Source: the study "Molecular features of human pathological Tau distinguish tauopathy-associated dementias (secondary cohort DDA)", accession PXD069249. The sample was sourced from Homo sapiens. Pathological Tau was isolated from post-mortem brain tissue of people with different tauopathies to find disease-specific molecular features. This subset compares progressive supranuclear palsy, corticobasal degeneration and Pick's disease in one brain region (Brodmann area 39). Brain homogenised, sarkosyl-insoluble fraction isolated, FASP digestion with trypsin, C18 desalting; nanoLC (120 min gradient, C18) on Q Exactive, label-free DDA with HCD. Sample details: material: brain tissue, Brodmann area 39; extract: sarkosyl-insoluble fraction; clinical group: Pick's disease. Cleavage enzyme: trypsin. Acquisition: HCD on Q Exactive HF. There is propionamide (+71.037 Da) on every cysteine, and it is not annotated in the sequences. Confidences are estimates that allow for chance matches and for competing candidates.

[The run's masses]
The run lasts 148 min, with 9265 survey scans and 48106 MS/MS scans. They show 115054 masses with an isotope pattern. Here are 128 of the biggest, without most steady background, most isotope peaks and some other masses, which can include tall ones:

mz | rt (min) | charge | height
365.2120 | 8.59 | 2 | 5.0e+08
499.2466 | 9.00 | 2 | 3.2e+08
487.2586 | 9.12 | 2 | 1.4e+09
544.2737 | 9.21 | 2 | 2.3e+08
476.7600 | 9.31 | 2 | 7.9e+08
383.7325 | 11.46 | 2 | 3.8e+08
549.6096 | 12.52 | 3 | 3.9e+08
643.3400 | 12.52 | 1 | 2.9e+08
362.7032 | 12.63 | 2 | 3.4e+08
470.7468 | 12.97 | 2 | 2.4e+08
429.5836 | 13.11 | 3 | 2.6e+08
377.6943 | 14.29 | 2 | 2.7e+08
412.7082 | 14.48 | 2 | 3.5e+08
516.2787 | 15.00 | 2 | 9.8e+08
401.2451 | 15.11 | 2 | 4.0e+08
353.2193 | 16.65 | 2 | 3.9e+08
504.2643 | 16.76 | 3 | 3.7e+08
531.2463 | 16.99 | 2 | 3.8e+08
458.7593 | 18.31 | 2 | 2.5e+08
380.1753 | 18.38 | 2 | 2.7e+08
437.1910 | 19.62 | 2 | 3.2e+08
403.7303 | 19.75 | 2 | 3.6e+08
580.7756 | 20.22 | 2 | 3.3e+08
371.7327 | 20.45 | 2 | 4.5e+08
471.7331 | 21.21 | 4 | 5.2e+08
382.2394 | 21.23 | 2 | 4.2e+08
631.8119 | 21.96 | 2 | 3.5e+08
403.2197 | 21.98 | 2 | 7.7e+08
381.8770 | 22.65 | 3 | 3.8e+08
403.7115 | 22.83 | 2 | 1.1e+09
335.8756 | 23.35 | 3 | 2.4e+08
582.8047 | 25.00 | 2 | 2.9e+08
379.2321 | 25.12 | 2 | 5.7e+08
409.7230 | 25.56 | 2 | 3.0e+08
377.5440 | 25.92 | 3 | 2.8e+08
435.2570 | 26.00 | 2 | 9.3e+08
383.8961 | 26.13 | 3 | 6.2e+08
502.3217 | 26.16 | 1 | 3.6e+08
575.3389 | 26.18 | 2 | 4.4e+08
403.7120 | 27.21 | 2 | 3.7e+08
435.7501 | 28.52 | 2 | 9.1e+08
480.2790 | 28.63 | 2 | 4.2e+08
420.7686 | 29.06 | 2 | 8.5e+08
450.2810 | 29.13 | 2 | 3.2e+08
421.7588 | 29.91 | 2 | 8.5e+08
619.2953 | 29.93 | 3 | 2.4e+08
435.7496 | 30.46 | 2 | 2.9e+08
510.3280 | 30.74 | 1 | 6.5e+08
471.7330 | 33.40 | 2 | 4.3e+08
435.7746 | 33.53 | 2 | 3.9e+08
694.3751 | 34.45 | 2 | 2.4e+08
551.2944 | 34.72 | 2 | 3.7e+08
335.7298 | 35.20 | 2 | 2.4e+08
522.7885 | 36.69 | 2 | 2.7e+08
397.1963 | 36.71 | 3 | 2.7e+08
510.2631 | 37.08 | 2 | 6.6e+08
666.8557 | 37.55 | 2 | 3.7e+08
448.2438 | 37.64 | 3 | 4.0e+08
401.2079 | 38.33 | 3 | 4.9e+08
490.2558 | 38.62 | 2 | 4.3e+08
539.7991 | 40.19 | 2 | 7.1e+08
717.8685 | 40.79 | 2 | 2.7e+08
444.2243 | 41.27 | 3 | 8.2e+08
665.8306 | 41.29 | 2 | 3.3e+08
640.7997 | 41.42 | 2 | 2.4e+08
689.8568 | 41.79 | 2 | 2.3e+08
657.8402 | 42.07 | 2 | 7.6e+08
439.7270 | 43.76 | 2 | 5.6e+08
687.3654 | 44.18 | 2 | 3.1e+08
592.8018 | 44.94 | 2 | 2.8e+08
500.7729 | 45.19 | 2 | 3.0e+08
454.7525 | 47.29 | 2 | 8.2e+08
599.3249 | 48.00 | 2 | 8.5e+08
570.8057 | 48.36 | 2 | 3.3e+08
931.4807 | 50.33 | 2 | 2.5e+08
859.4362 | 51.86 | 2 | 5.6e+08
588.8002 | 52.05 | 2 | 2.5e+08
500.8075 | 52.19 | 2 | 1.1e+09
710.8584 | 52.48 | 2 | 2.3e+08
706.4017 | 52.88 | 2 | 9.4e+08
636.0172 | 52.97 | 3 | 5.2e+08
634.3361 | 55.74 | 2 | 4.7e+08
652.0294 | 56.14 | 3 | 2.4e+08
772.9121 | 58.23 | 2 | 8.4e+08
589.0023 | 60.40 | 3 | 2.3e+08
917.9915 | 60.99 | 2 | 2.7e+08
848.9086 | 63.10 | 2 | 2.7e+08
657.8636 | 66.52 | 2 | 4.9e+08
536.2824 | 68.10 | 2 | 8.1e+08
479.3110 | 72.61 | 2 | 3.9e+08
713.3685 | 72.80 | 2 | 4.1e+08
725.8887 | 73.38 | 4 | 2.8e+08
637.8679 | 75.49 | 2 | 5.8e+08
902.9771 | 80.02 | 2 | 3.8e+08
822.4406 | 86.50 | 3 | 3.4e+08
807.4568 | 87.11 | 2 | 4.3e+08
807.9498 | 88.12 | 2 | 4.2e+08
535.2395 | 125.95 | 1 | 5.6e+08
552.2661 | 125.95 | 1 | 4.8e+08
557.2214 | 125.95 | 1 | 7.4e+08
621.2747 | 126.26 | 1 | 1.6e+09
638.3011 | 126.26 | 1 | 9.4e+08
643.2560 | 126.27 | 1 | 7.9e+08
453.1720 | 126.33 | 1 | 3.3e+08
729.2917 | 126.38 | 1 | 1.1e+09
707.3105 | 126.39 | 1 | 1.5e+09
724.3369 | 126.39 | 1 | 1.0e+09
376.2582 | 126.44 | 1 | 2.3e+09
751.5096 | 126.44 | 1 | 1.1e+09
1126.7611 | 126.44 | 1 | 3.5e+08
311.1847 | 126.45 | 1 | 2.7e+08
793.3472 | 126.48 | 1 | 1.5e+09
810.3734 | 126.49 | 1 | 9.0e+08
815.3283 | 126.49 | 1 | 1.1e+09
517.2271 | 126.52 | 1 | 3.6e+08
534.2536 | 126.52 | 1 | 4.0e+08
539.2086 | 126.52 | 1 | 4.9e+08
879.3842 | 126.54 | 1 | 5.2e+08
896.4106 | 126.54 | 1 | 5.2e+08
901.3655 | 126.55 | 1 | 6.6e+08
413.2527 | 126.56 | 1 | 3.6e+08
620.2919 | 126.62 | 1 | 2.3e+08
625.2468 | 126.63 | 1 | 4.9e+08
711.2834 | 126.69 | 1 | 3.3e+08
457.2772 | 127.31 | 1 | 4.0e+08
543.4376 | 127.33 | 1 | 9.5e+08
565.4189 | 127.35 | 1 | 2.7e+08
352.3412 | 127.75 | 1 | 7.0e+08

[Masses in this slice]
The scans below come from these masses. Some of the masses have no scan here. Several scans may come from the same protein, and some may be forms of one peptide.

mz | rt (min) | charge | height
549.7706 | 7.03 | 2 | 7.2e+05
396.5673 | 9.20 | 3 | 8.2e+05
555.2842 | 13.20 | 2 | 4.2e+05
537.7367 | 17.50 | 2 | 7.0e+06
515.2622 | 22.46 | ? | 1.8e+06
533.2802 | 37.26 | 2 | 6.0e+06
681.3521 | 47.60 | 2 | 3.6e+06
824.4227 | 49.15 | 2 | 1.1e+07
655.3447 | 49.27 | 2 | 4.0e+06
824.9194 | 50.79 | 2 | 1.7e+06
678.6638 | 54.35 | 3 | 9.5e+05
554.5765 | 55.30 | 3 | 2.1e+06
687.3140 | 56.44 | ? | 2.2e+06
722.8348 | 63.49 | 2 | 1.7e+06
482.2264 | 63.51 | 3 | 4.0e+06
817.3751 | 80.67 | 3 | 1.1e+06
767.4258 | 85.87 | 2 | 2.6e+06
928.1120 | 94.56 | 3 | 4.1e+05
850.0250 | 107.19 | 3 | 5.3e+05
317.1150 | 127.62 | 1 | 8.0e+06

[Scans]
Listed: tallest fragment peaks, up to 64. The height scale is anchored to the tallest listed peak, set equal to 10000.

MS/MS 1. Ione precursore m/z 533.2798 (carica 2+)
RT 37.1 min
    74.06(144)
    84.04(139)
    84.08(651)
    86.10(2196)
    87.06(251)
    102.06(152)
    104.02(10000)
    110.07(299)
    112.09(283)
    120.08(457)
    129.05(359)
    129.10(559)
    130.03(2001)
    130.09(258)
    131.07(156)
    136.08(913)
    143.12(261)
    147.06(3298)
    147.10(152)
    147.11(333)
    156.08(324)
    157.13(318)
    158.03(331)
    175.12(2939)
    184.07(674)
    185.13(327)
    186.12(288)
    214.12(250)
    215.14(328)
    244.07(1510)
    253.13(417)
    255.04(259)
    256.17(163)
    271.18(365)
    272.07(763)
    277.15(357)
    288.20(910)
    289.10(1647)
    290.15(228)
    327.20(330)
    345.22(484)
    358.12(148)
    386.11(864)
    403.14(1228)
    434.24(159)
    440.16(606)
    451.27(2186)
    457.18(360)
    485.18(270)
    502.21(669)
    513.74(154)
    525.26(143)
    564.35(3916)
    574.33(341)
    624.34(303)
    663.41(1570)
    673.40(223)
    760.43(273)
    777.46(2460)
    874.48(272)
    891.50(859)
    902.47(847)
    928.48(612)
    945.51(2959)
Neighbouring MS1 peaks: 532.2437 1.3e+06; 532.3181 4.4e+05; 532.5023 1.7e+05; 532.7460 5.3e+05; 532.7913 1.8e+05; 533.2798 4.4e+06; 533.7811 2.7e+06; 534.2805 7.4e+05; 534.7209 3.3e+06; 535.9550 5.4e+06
Sequence: CNNVLYIR
How sure: 0.99
Peak labels:
ion	m/z
y(4)	564.35
a(1)	147.06
y(1)	175.12
y(6)	777.46
imm L/I	86.10
y(3)	451.27
b(2)	289.10
y(5)	663.41
b(3)	403.14
imm Y	136.08
y(2)	288.20
b(3)-NH3	386.11
y(7)	891.50
b(2)-NH3	272.07
b(4)	502.21
y(2)-NH3	271.18
int. LY	277.15
int. NVL	327.20
int. NV-CO	186.12
imm R-NH3	112.09
y(6)-NH3	760.43
y(7)-NH3	874.48
b(4)-NH3	485.18
imm N	87.06
int. NV	214.12
y(3)-NH3	434.24

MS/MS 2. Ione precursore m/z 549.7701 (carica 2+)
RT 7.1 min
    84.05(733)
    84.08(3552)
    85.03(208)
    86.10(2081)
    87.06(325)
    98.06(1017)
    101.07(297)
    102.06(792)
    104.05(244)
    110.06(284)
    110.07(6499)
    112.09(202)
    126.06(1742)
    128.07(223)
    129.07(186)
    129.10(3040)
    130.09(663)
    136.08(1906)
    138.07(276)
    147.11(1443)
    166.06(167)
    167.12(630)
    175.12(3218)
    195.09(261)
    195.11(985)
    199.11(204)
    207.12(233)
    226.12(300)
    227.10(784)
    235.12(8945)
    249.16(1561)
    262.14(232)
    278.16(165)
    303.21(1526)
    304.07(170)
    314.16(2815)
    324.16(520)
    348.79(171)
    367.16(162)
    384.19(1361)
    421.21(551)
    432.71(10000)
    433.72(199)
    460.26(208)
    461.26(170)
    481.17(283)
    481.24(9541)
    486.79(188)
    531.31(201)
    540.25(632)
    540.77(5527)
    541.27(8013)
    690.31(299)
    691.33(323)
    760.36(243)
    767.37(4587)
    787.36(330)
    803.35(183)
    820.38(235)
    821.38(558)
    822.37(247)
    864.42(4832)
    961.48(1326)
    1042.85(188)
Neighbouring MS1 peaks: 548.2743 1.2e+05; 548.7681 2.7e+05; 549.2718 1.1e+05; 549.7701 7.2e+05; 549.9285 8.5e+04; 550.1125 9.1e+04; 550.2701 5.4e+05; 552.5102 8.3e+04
Sequence: HPPPEPGPDR
How sure: 0.99
Peak labels:
ion	m/z
y(8)²⁺	432.71
y(9)²⁺	481.24
b(2)	235.12
y(5)	541.27
imm H	110.07
precursor-H2O²⁺	540.77
y(8)	864.42
y(7)	767.37
y(1)	175.12
b(3)-H2O	314.16
y(7)²⁺	384.19
y(9)	961.48
int. PP	195.11
imm E	102.06
int. PE	227.10
imm E-H2O	84.05
b(5)-H2O	540.25
int. PP-CO	167.12
int. PPPE	421.21
int. PPE	324.16
a(2)	207.12
int. PE-CO	199.11
imm R-NH3	112.09
int. PGPD	367.16

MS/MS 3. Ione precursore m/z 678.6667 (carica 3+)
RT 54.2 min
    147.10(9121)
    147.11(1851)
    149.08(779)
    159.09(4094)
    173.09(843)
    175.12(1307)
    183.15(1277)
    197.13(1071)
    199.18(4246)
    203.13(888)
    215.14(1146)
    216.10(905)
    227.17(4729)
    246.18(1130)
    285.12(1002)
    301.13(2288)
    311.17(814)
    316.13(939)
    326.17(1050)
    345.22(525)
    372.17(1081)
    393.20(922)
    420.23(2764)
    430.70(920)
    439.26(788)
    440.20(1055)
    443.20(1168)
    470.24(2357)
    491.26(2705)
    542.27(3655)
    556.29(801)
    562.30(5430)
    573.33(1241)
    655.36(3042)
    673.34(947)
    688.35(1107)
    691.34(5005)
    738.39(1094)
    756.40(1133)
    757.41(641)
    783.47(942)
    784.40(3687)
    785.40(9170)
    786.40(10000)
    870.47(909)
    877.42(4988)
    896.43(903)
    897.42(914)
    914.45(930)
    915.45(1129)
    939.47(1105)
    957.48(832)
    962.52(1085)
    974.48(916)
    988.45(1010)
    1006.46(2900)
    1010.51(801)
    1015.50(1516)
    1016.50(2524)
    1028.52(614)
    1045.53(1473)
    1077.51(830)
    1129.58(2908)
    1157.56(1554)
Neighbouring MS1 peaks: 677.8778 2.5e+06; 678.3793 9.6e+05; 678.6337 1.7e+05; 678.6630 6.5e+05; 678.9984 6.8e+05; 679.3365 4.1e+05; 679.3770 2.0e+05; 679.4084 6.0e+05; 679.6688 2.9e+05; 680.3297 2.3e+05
Sequence: YHAAVLTNSAEWEAACVK
How sure: 0.99
Peak labels:
ion	m/z
y(5)	562.30
y(6)	691.34
y(7)	877.42
imm W	159.09
b(5)	542.27
b(6)	655.36
y(8)	1006.46
y(3)	420.23
y(4)	491.26
b(9)-H2O²⁺	470.24
b(2)	301.13
y(1)	147.11
b(11)	1157.56
b(4)	443.20
int. LT	215.14
b(7)	756.40
y(2)	246.18
b(9)-H2O	939.47
b(7)-H2O	738.39
b(3)	372.17
int. LT-H2O	197.13
y(8)-H2O	988.45
y(6)-H2O	673.34
int. EW	316.13
y(7)-NH3²⁺	430.70
int. TN	216.10
b(9)	957.48
y(9)	1077.51
b(10)-H2O	1010.51
b(10)	1028.52

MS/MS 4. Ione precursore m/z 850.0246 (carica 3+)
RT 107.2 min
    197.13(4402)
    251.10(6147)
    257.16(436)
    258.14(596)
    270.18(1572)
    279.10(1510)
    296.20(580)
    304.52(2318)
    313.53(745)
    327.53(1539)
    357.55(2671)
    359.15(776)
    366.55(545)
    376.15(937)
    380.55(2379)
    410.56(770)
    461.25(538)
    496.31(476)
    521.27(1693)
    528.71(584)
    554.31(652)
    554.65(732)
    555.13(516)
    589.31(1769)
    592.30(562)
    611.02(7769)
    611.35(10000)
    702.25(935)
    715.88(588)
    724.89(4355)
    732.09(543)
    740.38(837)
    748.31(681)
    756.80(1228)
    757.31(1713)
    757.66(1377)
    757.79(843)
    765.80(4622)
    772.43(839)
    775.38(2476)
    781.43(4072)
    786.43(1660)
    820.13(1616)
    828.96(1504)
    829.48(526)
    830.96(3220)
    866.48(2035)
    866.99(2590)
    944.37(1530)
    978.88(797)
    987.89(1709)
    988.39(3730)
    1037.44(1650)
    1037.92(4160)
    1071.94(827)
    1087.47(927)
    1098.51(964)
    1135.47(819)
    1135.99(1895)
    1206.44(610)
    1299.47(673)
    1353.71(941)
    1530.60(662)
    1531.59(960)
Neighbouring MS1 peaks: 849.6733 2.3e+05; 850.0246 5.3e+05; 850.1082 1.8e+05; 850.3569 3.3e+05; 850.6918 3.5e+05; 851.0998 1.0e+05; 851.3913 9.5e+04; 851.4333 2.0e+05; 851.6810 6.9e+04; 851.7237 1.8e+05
Sequence: DYPVVSIEDPFDQDDWGAWQK + a calcium ion in place of two protons (+37.947 Da) (site open)
How sure: 0.40
Peak labels:
ion	m/z
a(2)	251.10
y(12)²⁺	765.80
y(16)²⁺ isotope	988.39
y(6)	775.38
y(5)	589.31
y(12)-H2O²⁺ isotope	757.31
y(16)²⁺	987.89
y(17)²⁺	1037.44
y(15)²⁺	944.37
b(2)	279.10
y(12)-H2O²⁺	756.80
y(12) isotope	1531.59
b(3)	376.15
y(19)²⁺	1135.47
y(16)-H2O²⁺	978.88
y(12)	1530.60
y(2)-NH3	258.14
int. PVV	296.20
y(3)	461.25
int. PVVSI	496.31
y(2)-H2O	257.16

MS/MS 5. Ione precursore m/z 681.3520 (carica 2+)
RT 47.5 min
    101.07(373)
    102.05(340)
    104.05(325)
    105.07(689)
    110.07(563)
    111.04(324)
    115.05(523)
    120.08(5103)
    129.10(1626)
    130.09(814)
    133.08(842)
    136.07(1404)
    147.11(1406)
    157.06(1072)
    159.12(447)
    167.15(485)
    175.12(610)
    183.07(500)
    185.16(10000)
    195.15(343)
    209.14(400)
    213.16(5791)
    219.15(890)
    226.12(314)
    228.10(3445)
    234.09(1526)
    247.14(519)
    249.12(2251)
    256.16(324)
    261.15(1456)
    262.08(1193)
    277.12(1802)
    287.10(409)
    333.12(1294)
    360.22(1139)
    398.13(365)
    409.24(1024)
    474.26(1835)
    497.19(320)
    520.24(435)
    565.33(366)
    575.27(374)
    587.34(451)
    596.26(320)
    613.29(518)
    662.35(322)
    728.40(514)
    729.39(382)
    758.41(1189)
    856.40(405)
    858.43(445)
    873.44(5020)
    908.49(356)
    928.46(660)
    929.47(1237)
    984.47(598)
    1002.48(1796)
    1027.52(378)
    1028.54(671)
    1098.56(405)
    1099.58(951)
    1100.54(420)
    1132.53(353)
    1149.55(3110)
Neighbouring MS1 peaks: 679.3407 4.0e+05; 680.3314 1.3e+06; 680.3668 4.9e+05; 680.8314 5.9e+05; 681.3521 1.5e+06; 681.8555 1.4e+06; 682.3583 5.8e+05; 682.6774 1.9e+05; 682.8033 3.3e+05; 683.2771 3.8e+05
Sequence: IVFEDGNINVNK
How sure: 0.90
Peak labels:
ion	m/z
a(2)	185.16
b(2)	213.16
imm F	120.08
y(8)	873.44
y(10)	1149.55
int. FE-CO	249.12
y(4)	474.26
int. FE	277.12
b(9)	1002.48
y(1)-H2O	129.10
y(2)	261.15
y(1)	147.11
y(7)	758.41
b(3)	360.22
int. VF-CO	219.15
y(1)-NH3	130.09
b(9)-H2O	984.47
int. VF	247.14
y(5)	587.34
int. DGN	287.10
y(8)-NH3	856.40
y(10)²⁺	575.27
y(10)-NH3	1132.53
b(2)-H2O	195.15
imm E	102.05
Looks chimeric with: SCAVAEYGVYVK (2+), giving b(2) 262.08, b(3) 333.12, y(3) 409.24, y(5) 565.33, y(8) 928.46

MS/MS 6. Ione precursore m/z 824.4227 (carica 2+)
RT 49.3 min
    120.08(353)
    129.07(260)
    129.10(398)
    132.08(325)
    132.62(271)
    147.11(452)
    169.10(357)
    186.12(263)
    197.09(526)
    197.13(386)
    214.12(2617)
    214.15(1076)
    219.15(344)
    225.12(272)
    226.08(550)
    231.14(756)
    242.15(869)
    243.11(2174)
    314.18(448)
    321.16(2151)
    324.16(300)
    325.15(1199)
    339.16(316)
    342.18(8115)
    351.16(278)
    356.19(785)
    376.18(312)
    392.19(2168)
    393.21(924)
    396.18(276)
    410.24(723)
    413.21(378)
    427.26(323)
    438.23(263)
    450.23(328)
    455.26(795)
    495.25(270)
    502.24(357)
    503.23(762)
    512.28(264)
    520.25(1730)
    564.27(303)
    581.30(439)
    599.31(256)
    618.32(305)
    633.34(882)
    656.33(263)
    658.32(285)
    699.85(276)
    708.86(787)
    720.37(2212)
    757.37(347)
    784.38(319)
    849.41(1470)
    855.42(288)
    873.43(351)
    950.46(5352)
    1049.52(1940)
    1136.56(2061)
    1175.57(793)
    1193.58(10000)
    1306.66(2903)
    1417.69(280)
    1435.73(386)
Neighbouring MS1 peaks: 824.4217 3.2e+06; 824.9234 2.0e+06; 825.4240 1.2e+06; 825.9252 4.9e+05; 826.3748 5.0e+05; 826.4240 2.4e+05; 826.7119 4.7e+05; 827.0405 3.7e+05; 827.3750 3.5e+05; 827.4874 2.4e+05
Sequence: VNQIGSVTESLQACK
How sure: 0.85
Other contenders: VNQIGSVTESIQACK 0.10
I/L variants: identical fragment masses.
Peak labels for the first candidate:
ion	m/z
y(11)	1193.58
b(3)	342.18
y(8)	950.46
y(12)	1306.66
b(2)	214.12
y(6)	720.37
int. NQ	243.11
y(3)	392.19
y(2)	321.16
y(10)	1136.56
y(9)	1049.52
y(4)	520.25
y(7)	849.41
b(3)-NH3	325.15
int. QI-CO	214.15
y(5)	633.34
int. QI	242.15
b(4)	455.26
y(11)-H2O	1175.57
y(13)-H2O²⁺	708.86
int. NQI	356.19
y(4)-NH3	503.23
b(2)-NH3	197.09
y(1)	147.11
a(3)	314.18
b(6)-H2O	581.30
y(1)-H2O	129.10
int. NQIG	413.21
y(4)-H2O	502.24
a(4)	427.26
b(3)-H2O	324.16
y(13)-NH3	1417.69
b(5)-NH3	495.25
b(5)	512.28
b(4)-NH3	438.23
a(2)	186.12
b(6)	599.31

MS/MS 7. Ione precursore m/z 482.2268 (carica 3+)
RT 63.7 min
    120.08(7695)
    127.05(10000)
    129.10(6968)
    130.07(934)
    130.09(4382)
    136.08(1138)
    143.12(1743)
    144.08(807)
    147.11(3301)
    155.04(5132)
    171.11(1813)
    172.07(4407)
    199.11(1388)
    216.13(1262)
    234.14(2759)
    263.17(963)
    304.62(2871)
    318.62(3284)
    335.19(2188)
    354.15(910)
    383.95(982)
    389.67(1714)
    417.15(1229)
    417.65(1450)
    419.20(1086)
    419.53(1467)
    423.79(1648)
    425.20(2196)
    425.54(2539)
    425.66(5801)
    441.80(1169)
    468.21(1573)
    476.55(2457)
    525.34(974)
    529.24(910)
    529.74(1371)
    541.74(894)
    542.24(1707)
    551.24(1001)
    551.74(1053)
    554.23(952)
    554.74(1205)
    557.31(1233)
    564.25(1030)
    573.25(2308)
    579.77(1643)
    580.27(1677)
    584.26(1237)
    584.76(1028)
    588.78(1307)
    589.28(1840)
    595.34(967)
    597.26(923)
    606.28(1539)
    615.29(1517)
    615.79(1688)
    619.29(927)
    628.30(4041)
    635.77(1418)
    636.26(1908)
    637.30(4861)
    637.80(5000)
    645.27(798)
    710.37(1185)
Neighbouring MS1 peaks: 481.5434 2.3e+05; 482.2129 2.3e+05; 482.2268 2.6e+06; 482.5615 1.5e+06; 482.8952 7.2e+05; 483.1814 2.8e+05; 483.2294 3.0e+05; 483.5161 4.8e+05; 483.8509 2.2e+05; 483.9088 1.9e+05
Sequence: GNPTVEVDLFTSK with a potassium ion in place of a proton (+37.956 Da) (unlocalised)
How sure: 0.90
Peak labels:
ion	m/z
imm F	120.08
y(1)-H2O	129.10
b(2)-NH3	155.04
y(11)²⁺ isotope	637.80
y(11)²⁺	637.30
b(2)	172.07
y(1)-NH3	130.09
y(11)-H2O²⁺	628.30
y(1)	147.11
y(2)	234.14
y(11)³⁺ isotope	425.54
precursor-NH3³⁺	476.55
y(11)³⁺	425.20
y(3)	335.19
y(10)²⁺ isotope	589.28
y(10)-H2O²⁺ isotope	580.27
y(10)-H2O²⁺	579.77
y(10)²⁺	588.78
y(2)-H2O	216.13
y(6)	710.37
y(5)	595.34
a(2)	144.08

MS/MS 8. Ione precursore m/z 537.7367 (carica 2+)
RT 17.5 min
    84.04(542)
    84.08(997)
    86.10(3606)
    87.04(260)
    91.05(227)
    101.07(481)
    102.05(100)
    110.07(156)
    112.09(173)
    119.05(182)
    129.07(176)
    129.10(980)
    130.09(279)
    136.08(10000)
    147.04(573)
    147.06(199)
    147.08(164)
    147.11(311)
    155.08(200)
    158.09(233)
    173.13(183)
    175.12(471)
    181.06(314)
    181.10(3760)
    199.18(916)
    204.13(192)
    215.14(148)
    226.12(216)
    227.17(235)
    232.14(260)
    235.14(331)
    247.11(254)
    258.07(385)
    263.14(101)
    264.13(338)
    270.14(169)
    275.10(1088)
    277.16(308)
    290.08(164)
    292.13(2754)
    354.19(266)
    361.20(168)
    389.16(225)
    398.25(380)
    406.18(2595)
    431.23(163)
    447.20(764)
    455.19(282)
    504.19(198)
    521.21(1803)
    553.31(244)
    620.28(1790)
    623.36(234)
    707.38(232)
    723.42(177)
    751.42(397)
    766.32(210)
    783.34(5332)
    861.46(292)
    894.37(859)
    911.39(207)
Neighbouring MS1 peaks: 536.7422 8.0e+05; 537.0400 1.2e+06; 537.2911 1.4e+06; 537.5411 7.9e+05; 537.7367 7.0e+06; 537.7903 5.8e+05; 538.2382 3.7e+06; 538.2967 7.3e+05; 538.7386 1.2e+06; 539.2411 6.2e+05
Sequence: YQYVDCGR
How sure: 0.99
Peak labels:
ion	m/z
imm Y	136.08
y(6)	783.34
b(2)	292.13
y(3)	406.18
y(4)	521.21
y(5)	620.28
b(2)-NH3	275.10
y(7)-NH3	894.37
y(7)-H2O²⁺	447.20
imm Q-NH3	84.04
imm Q	101.07
y(1)	175.12
a(2)	264.13
int. YV-CO	235.14
b(3)	455.19
y(2)	232.14
y(1)-NH3	158.09
y(3)-NH3	389.16
y(6)-NH3	766.32
y(7)	911.39
y(4)-NH3	504.19
imm R-NH3	112.09
int. DC	290.08
int. YV	263.14

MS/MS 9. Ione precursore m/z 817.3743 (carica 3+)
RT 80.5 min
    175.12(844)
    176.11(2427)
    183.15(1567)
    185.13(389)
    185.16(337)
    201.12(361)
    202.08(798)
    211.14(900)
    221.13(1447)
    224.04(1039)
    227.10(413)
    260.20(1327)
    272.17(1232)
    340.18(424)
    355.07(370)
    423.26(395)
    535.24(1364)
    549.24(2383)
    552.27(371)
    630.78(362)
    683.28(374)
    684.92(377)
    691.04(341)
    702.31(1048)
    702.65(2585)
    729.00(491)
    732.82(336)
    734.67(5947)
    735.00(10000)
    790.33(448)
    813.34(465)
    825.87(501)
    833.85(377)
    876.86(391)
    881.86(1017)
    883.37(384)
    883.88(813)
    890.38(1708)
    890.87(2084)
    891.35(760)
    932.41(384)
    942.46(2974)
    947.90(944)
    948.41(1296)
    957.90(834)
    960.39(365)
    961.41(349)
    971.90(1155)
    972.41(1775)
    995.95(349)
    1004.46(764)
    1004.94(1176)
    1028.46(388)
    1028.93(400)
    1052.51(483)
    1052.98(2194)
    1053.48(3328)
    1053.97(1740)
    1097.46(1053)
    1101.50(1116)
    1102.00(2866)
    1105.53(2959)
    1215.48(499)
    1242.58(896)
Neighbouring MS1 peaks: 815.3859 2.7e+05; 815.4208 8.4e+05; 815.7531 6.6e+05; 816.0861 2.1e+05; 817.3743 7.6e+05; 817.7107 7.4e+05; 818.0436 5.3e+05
Sequence: FTPPLEDSCFHYGFNSNYLK
How sure: 0.99
Peak labels:
ion	m/z
y(18)³⁺ isotope	735.00
y(18)³⁺	734.67
y(17)²⁺ isotope	1053.48
y(8)	942.46
y(9)	1105.53
y(18)²⁺ isotope	1102.00
y(17)³⁺ isotope	702.65
y(17)²⁺	1052.98
a(2)	221.13
y(2)	260.20
b(16)-H2O²⁺	948.41
y(18)²⁺	1101.50
y(17)³⁺	702.31
y(15)²⁺	947.90
y(10)	1242.58
y(16)²⁺	1004.46
y(13)²⁺	825.87
int. PLE	340.18
y(3)	423.26
int. PPLED	552.27
y(16)-NH3²⁺	995.95

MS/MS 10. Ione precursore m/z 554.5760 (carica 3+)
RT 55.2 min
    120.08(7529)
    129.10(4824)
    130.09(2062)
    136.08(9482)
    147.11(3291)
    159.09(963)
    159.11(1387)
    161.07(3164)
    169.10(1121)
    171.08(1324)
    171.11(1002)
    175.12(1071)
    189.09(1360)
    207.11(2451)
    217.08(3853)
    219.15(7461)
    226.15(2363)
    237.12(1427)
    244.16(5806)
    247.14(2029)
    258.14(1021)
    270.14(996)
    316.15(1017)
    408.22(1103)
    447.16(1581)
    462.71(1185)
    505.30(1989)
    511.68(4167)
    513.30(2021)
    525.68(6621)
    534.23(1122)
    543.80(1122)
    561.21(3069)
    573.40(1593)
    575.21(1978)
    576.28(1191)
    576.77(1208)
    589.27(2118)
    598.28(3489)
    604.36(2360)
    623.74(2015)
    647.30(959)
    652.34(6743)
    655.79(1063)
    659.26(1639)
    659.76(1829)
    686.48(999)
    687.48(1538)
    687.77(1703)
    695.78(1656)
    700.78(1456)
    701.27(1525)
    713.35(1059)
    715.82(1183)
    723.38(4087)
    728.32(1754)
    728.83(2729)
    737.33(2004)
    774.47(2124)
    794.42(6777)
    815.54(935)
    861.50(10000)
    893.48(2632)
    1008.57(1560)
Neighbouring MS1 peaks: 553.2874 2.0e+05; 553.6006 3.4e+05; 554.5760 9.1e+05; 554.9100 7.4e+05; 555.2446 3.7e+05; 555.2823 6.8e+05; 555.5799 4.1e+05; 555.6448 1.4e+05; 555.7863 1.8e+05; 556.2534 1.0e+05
Sequence: GMYDGPVYEVPATPK plus a calcium ion in place of two protons (+37.947 Da), site not determined
How sure: 0.40
Peak labels:
ion	m/z
imm Y	136.08
y(2)	244.16
y(1)-H2O	129.10
y(11)²⁺	598.28
y(1)	147.11
a(2)	161.07
y(13)-H2O²⁺ isotope	728.83
y(2)-H2O	226.15
y(11)-H2O²⁺	589.27
y(1)-NH3	130.09
y(5)	513.30
y(13)²⁺	737.33
y(13)-H2O²⁺	728.32
y(8)-H2O²⁺	462.71
y(12)²⁺	655.79
int. PAT	270.14

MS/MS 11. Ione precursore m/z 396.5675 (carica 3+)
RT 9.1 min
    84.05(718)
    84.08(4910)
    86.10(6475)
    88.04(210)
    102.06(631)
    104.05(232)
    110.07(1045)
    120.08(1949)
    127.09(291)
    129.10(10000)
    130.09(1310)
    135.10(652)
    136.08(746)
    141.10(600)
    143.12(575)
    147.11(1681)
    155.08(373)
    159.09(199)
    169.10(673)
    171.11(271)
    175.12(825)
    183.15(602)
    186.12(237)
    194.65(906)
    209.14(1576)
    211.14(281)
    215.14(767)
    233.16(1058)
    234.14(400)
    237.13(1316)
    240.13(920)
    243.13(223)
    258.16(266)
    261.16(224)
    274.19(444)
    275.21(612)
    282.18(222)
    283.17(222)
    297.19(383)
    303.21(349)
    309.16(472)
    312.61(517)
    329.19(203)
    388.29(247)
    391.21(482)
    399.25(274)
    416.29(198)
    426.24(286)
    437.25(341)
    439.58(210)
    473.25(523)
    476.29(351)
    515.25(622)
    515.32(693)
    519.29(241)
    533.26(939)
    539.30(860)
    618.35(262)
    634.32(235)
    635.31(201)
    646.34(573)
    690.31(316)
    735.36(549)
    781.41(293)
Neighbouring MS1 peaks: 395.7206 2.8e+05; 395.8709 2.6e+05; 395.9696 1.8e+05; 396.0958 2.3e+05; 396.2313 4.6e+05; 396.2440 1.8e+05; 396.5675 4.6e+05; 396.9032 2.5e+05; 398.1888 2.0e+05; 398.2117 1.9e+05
Sequence: HVPGPGKPALSK
How sure: 0.90
Peak labels:
ion	m/z
y(1)-H2O	129.10
imm L/I	86.10
imm K-NH3	84.08
y(1)	147.11
a(2)	209.14
b(2)	237.13
y(1)-NH3	130.09
imm H	110.07
y(5)	515.32
b(4)	391.21
int. PGPG	309.16
y(2)	234.14
int. KPA	297.19
y(10)²⁺	476.29
int. PGPGK	437.25
y(8)²⁺	399.25
y(5)²⁺	258.16
int. PGK	283.17
int. PAL	282.18

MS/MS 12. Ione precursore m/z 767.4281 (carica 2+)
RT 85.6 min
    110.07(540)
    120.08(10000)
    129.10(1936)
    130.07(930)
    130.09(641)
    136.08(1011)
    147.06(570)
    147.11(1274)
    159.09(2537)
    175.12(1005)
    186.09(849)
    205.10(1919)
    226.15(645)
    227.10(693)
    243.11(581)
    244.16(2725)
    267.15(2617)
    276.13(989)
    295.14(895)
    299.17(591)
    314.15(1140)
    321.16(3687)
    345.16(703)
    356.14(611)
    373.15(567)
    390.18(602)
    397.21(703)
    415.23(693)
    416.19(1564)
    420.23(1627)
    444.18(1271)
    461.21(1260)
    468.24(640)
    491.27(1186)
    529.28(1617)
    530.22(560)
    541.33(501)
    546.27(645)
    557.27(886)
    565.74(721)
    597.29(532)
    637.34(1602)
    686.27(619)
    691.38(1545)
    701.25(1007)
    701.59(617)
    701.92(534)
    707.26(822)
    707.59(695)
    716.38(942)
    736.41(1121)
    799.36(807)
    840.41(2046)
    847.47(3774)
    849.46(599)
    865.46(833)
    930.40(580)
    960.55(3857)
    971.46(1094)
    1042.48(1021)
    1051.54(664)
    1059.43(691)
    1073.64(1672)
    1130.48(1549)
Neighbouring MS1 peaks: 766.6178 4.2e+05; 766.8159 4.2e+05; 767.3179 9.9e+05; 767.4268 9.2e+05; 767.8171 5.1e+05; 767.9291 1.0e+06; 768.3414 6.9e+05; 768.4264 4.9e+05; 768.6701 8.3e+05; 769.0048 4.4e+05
Sequence: FGANAILGVSLAVCK
How sure: 0.99
Peak labels:
ion	m/z
imm F	120.08
y(9)	960.55
y(8)	847.47
y(2)	321.16
y(1)-H2O	129.10
b(2)	205.10
y(10)	1073.64
y(3)	420.23
y(6)	691.38
y(1)	147.11
b(5)-NH3	444.18
b(5)	461.21
y(4)	491.27
int. GANA	314.15
b(3)	276.13
b(6)-NH3	557.27
int. AN	186.09
int. AVC	345.16
y(8)-H2O²⁺	415.23
y(1)-NH3	130.09
b(4)	390.18
int. NAI	299.17
int. GAN	243.11
b(4)-NH3	373.15
Looks chimeric with: ASSHSTDLMEAMAMGSVEASYK (3+), giving y(3) 397.21, y(4) 468.24, y(5) 597.29, b(7) 686.27, b(8) 799.36, y(8) 840.41, b(9) 930.40, y(9) 971.46, y(10) 1042.48, b(11) 1130.48

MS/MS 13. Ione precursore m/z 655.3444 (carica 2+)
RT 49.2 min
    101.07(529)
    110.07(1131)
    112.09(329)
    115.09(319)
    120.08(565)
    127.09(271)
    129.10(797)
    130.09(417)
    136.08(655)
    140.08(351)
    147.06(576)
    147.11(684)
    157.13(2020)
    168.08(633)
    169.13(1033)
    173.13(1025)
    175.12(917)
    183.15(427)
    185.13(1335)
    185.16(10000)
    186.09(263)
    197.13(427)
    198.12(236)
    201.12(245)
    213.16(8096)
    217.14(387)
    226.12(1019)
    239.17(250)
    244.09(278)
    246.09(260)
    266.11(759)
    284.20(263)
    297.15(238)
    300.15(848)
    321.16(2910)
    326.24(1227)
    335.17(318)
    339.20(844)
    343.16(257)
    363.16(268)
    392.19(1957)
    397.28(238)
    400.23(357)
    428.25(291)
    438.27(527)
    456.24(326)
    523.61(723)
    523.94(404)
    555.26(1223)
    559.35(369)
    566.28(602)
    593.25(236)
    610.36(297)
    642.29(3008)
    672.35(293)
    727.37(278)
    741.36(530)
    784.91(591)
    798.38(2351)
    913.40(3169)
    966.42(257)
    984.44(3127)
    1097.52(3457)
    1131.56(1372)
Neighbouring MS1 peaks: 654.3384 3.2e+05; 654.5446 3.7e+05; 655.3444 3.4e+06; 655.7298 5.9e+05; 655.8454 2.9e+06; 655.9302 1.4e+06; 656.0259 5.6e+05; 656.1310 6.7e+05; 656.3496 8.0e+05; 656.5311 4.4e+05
Sequence: LVLADGVSYACK
How sure: 0.99
Peak labels:
ion	m/z
a(2)	185.16
b(2)	213.16
y(10)	1097.52
y(8)	913.40
y(9)	984.44
y(5)	642.29
y(2)	321.16
y(7)	798.38
int. LA-CO	157.13
y(3)	392.19
int. LA	185.13
b(3)	326.24
y(4)	555.26
int. LAD	300.15
y(1)-H2O	129.10
y(1)	147.11
imm Y	136.08
y(6)	741.36
y(1)-NH3	130.09
int. ADG	244.09
int. VLA	284.20
int. AC	246.09
int. ADGV	343.16
y(9)-H2O	966.42
b(4)	397.28

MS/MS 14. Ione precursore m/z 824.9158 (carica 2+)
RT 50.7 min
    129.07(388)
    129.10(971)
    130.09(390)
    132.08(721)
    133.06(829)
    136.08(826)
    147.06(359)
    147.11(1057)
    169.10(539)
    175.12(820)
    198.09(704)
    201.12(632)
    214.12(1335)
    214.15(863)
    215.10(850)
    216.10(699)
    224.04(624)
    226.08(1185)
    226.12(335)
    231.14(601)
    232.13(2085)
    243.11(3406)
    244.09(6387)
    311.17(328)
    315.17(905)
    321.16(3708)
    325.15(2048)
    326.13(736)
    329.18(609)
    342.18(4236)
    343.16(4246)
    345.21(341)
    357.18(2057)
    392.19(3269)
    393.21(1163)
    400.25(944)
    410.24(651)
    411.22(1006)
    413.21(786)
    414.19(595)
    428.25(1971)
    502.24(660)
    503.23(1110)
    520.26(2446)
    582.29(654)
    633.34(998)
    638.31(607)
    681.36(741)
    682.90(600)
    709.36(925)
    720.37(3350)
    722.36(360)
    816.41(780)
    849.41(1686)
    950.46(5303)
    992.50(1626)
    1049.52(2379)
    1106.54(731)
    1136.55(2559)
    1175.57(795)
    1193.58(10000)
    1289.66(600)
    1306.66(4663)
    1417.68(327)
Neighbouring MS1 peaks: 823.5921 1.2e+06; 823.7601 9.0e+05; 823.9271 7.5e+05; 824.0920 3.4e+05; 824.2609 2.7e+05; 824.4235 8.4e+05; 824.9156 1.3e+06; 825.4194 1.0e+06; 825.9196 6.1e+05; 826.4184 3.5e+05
Sequence: VN(deam)QIGSVTESIQACK
How sure: 0.55
Other contenders: VNQ(deam)IGSVTESLQACK 0.35; VNQ(deam)IGSVTESIQACK 0.10
Peak labels for the first candidate:
ion	m/z
y(11)	1193.58
int. N(deam)Q	244.09
y(8)	950.46
y(12)	1306.66
b(3)	343.16
y(2)	321.16
y(6)	720.37
y(3)	392.19
y(10)	1136.55
y(4)	520.26
y(9)	1049.52
int. N(deam)QI	357.18
b(3)-H2O	325.15
y(7)	849.41
y(4)-NH3	503.23
y(1)	147.11
y(5)	633.34
y(1)-H2O	129.10
y(13)-NH3²⁺	709.36
a(3)	315.17
b(2)	215.10
y(11)-H2O	1175.57
b(7)-H2O	681.36
b(3)-NH3	326.13
int. N(deam)Q-CO	216.10
y(4)-H2O	502.24
b(6)-H2O	582.29
int. VT	201.12
int. SIQ	329.18
int. N(deam)QIG	414.19
y(1)-NH3	130.09
int. SIQ-H2O	311.17
y(13)-NH3	1417.68

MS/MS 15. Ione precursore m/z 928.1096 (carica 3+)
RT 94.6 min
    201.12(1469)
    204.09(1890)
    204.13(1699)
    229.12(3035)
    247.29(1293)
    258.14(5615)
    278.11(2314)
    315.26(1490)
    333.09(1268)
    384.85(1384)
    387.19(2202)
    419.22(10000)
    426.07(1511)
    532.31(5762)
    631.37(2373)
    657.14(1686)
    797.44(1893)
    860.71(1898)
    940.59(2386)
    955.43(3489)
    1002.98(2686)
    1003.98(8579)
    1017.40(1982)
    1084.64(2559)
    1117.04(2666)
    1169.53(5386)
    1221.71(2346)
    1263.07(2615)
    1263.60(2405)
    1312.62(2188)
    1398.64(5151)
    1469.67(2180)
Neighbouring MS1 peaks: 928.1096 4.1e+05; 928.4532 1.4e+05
Sequence: SAVEYN(deam)IFEGM(ox)ECHGSPLVVISQGK
How sure: 0.95
Peak labels:
ion	m/z
y(4)	419.22
y(5)	532.31
b(3)	258.14
int. VE	229.12
y(18)²⁺	1002.98
y(20)²⁺	1117.04
y(22)²⁺	1263.07
y(11)	1084.64
y(9)	940.59
y(6)	631.37
y(12)	1221.71
b(4)	387.19
y(23)²⁺	1312.62
y(2)	204.13
int. IS	201.12

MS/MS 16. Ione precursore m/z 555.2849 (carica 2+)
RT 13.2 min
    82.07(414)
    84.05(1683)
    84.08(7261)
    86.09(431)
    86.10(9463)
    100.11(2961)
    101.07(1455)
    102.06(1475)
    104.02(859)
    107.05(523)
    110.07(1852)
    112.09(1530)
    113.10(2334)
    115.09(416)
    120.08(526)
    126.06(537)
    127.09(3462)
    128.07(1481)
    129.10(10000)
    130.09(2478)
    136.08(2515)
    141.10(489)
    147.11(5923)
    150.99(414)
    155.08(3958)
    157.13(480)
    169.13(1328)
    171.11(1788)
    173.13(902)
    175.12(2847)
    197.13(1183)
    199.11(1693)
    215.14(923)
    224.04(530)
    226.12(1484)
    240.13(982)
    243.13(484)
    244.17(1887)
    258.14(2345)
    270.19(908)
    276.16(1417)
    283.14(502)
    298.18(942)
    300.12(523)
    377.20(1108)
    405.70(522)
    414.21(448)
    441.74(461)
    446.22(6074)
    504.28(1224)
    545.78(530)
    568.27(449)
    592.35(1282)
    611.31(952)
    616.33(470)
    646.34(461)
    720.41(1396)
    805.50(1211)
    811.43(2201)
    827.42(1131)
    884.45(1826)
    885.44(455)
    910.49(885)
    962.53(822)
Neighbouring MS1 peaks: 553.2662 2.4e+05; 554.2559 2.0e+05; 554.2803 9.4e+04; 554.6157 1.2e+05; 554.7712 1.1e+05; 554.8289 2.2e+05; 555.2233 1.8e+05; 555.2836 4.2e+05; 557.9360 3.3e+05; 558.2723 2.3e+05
Sequence: no reliable match

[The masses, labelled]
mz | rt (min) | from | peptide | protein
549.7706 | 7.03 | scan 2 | HPPPEPGPDR | PRKAR2A
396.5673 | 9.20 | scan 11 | HVPGPGKPALSK | AMER2
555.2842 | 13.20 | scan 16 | not assigned | -
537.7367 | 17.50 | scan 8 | YQYVDCGR | TMEM106B
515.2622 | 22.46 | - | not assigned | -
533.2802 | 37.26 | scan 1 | CNNVLYIR | SNRPF
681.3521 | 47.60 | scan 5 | IVFEDGNINVNK | CRMP1
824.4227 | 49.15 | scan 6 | VNQIGSVTESLQACK | ENO1 (or a close relative)
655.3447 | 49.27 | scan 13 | LVLADGVSYACK | NPEPL1
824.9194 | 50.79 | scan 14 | VN(deam)QIGSVTESIQACK (site uncertain) | ENO1 (or a close relative)
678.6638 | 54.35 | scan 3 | YHAAVLTNSAEWEAACVK | NPEPL1
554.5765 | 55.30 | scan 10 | GMYDGPVYEVPATPK with a calcium ion in place of two protons (+37.947 Da); the site is not settled (only a guess) | CRMP1, if the peptide is right
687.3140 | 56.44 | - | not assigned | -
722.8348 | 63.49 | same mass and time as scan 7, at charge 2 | GNPTVEVDLFTSK with a potassium ion in place of a proton (+37.956 Da) (unlocalised) | ENO1
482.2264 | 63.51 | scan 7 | GNPTVEVDLFTSK and a potassium ion in place of a proton (+37.956 Da), position not fixed by the fragments | ENO1
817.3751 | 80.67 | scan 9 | FTPPLEDSCFHYGFNSNYLK | EPHX1
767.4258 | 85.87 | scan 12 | FGANAILGVSLAVCK | ENO1 (or a close relative)
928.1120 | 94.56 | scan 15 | SAVEYN(deam)IFEGM(ox)ECHGSPLVVISQGK | CRMP1
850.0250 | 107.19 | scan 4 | DYPVVSIEDPFDQDDWGAWQK with a calcium ion in place of two protons (+37.947 Da) (unlocalised) (only a guess) | ENO1, if the peptide is right
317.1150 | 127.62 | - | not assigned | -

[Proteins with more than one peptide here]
- Scans 3 and 13: 2 peptides of Probable aminopeptidase NPEPL1 (NPEPL1, Q8NDH3). These scans cover residues 347-358 and 382-399 of its 523 residues.
- Scans 5 and 15: 2 peptides of Dihydropyrimidinase-related protein 1 (CRMP1, Q14194). These scans cover residues 427-463 of its 572 residues. Scan 10 may belong here too.
- Scans 6, 7, 12 and 14: 4 peptides of Alpha-enolase (ENO1, P06733). These scans cover residues 16-28, 106-120 and 344-358 of its 434 residues. 3 of the peptides could also come from a close relative. Scan 4 may belong here too.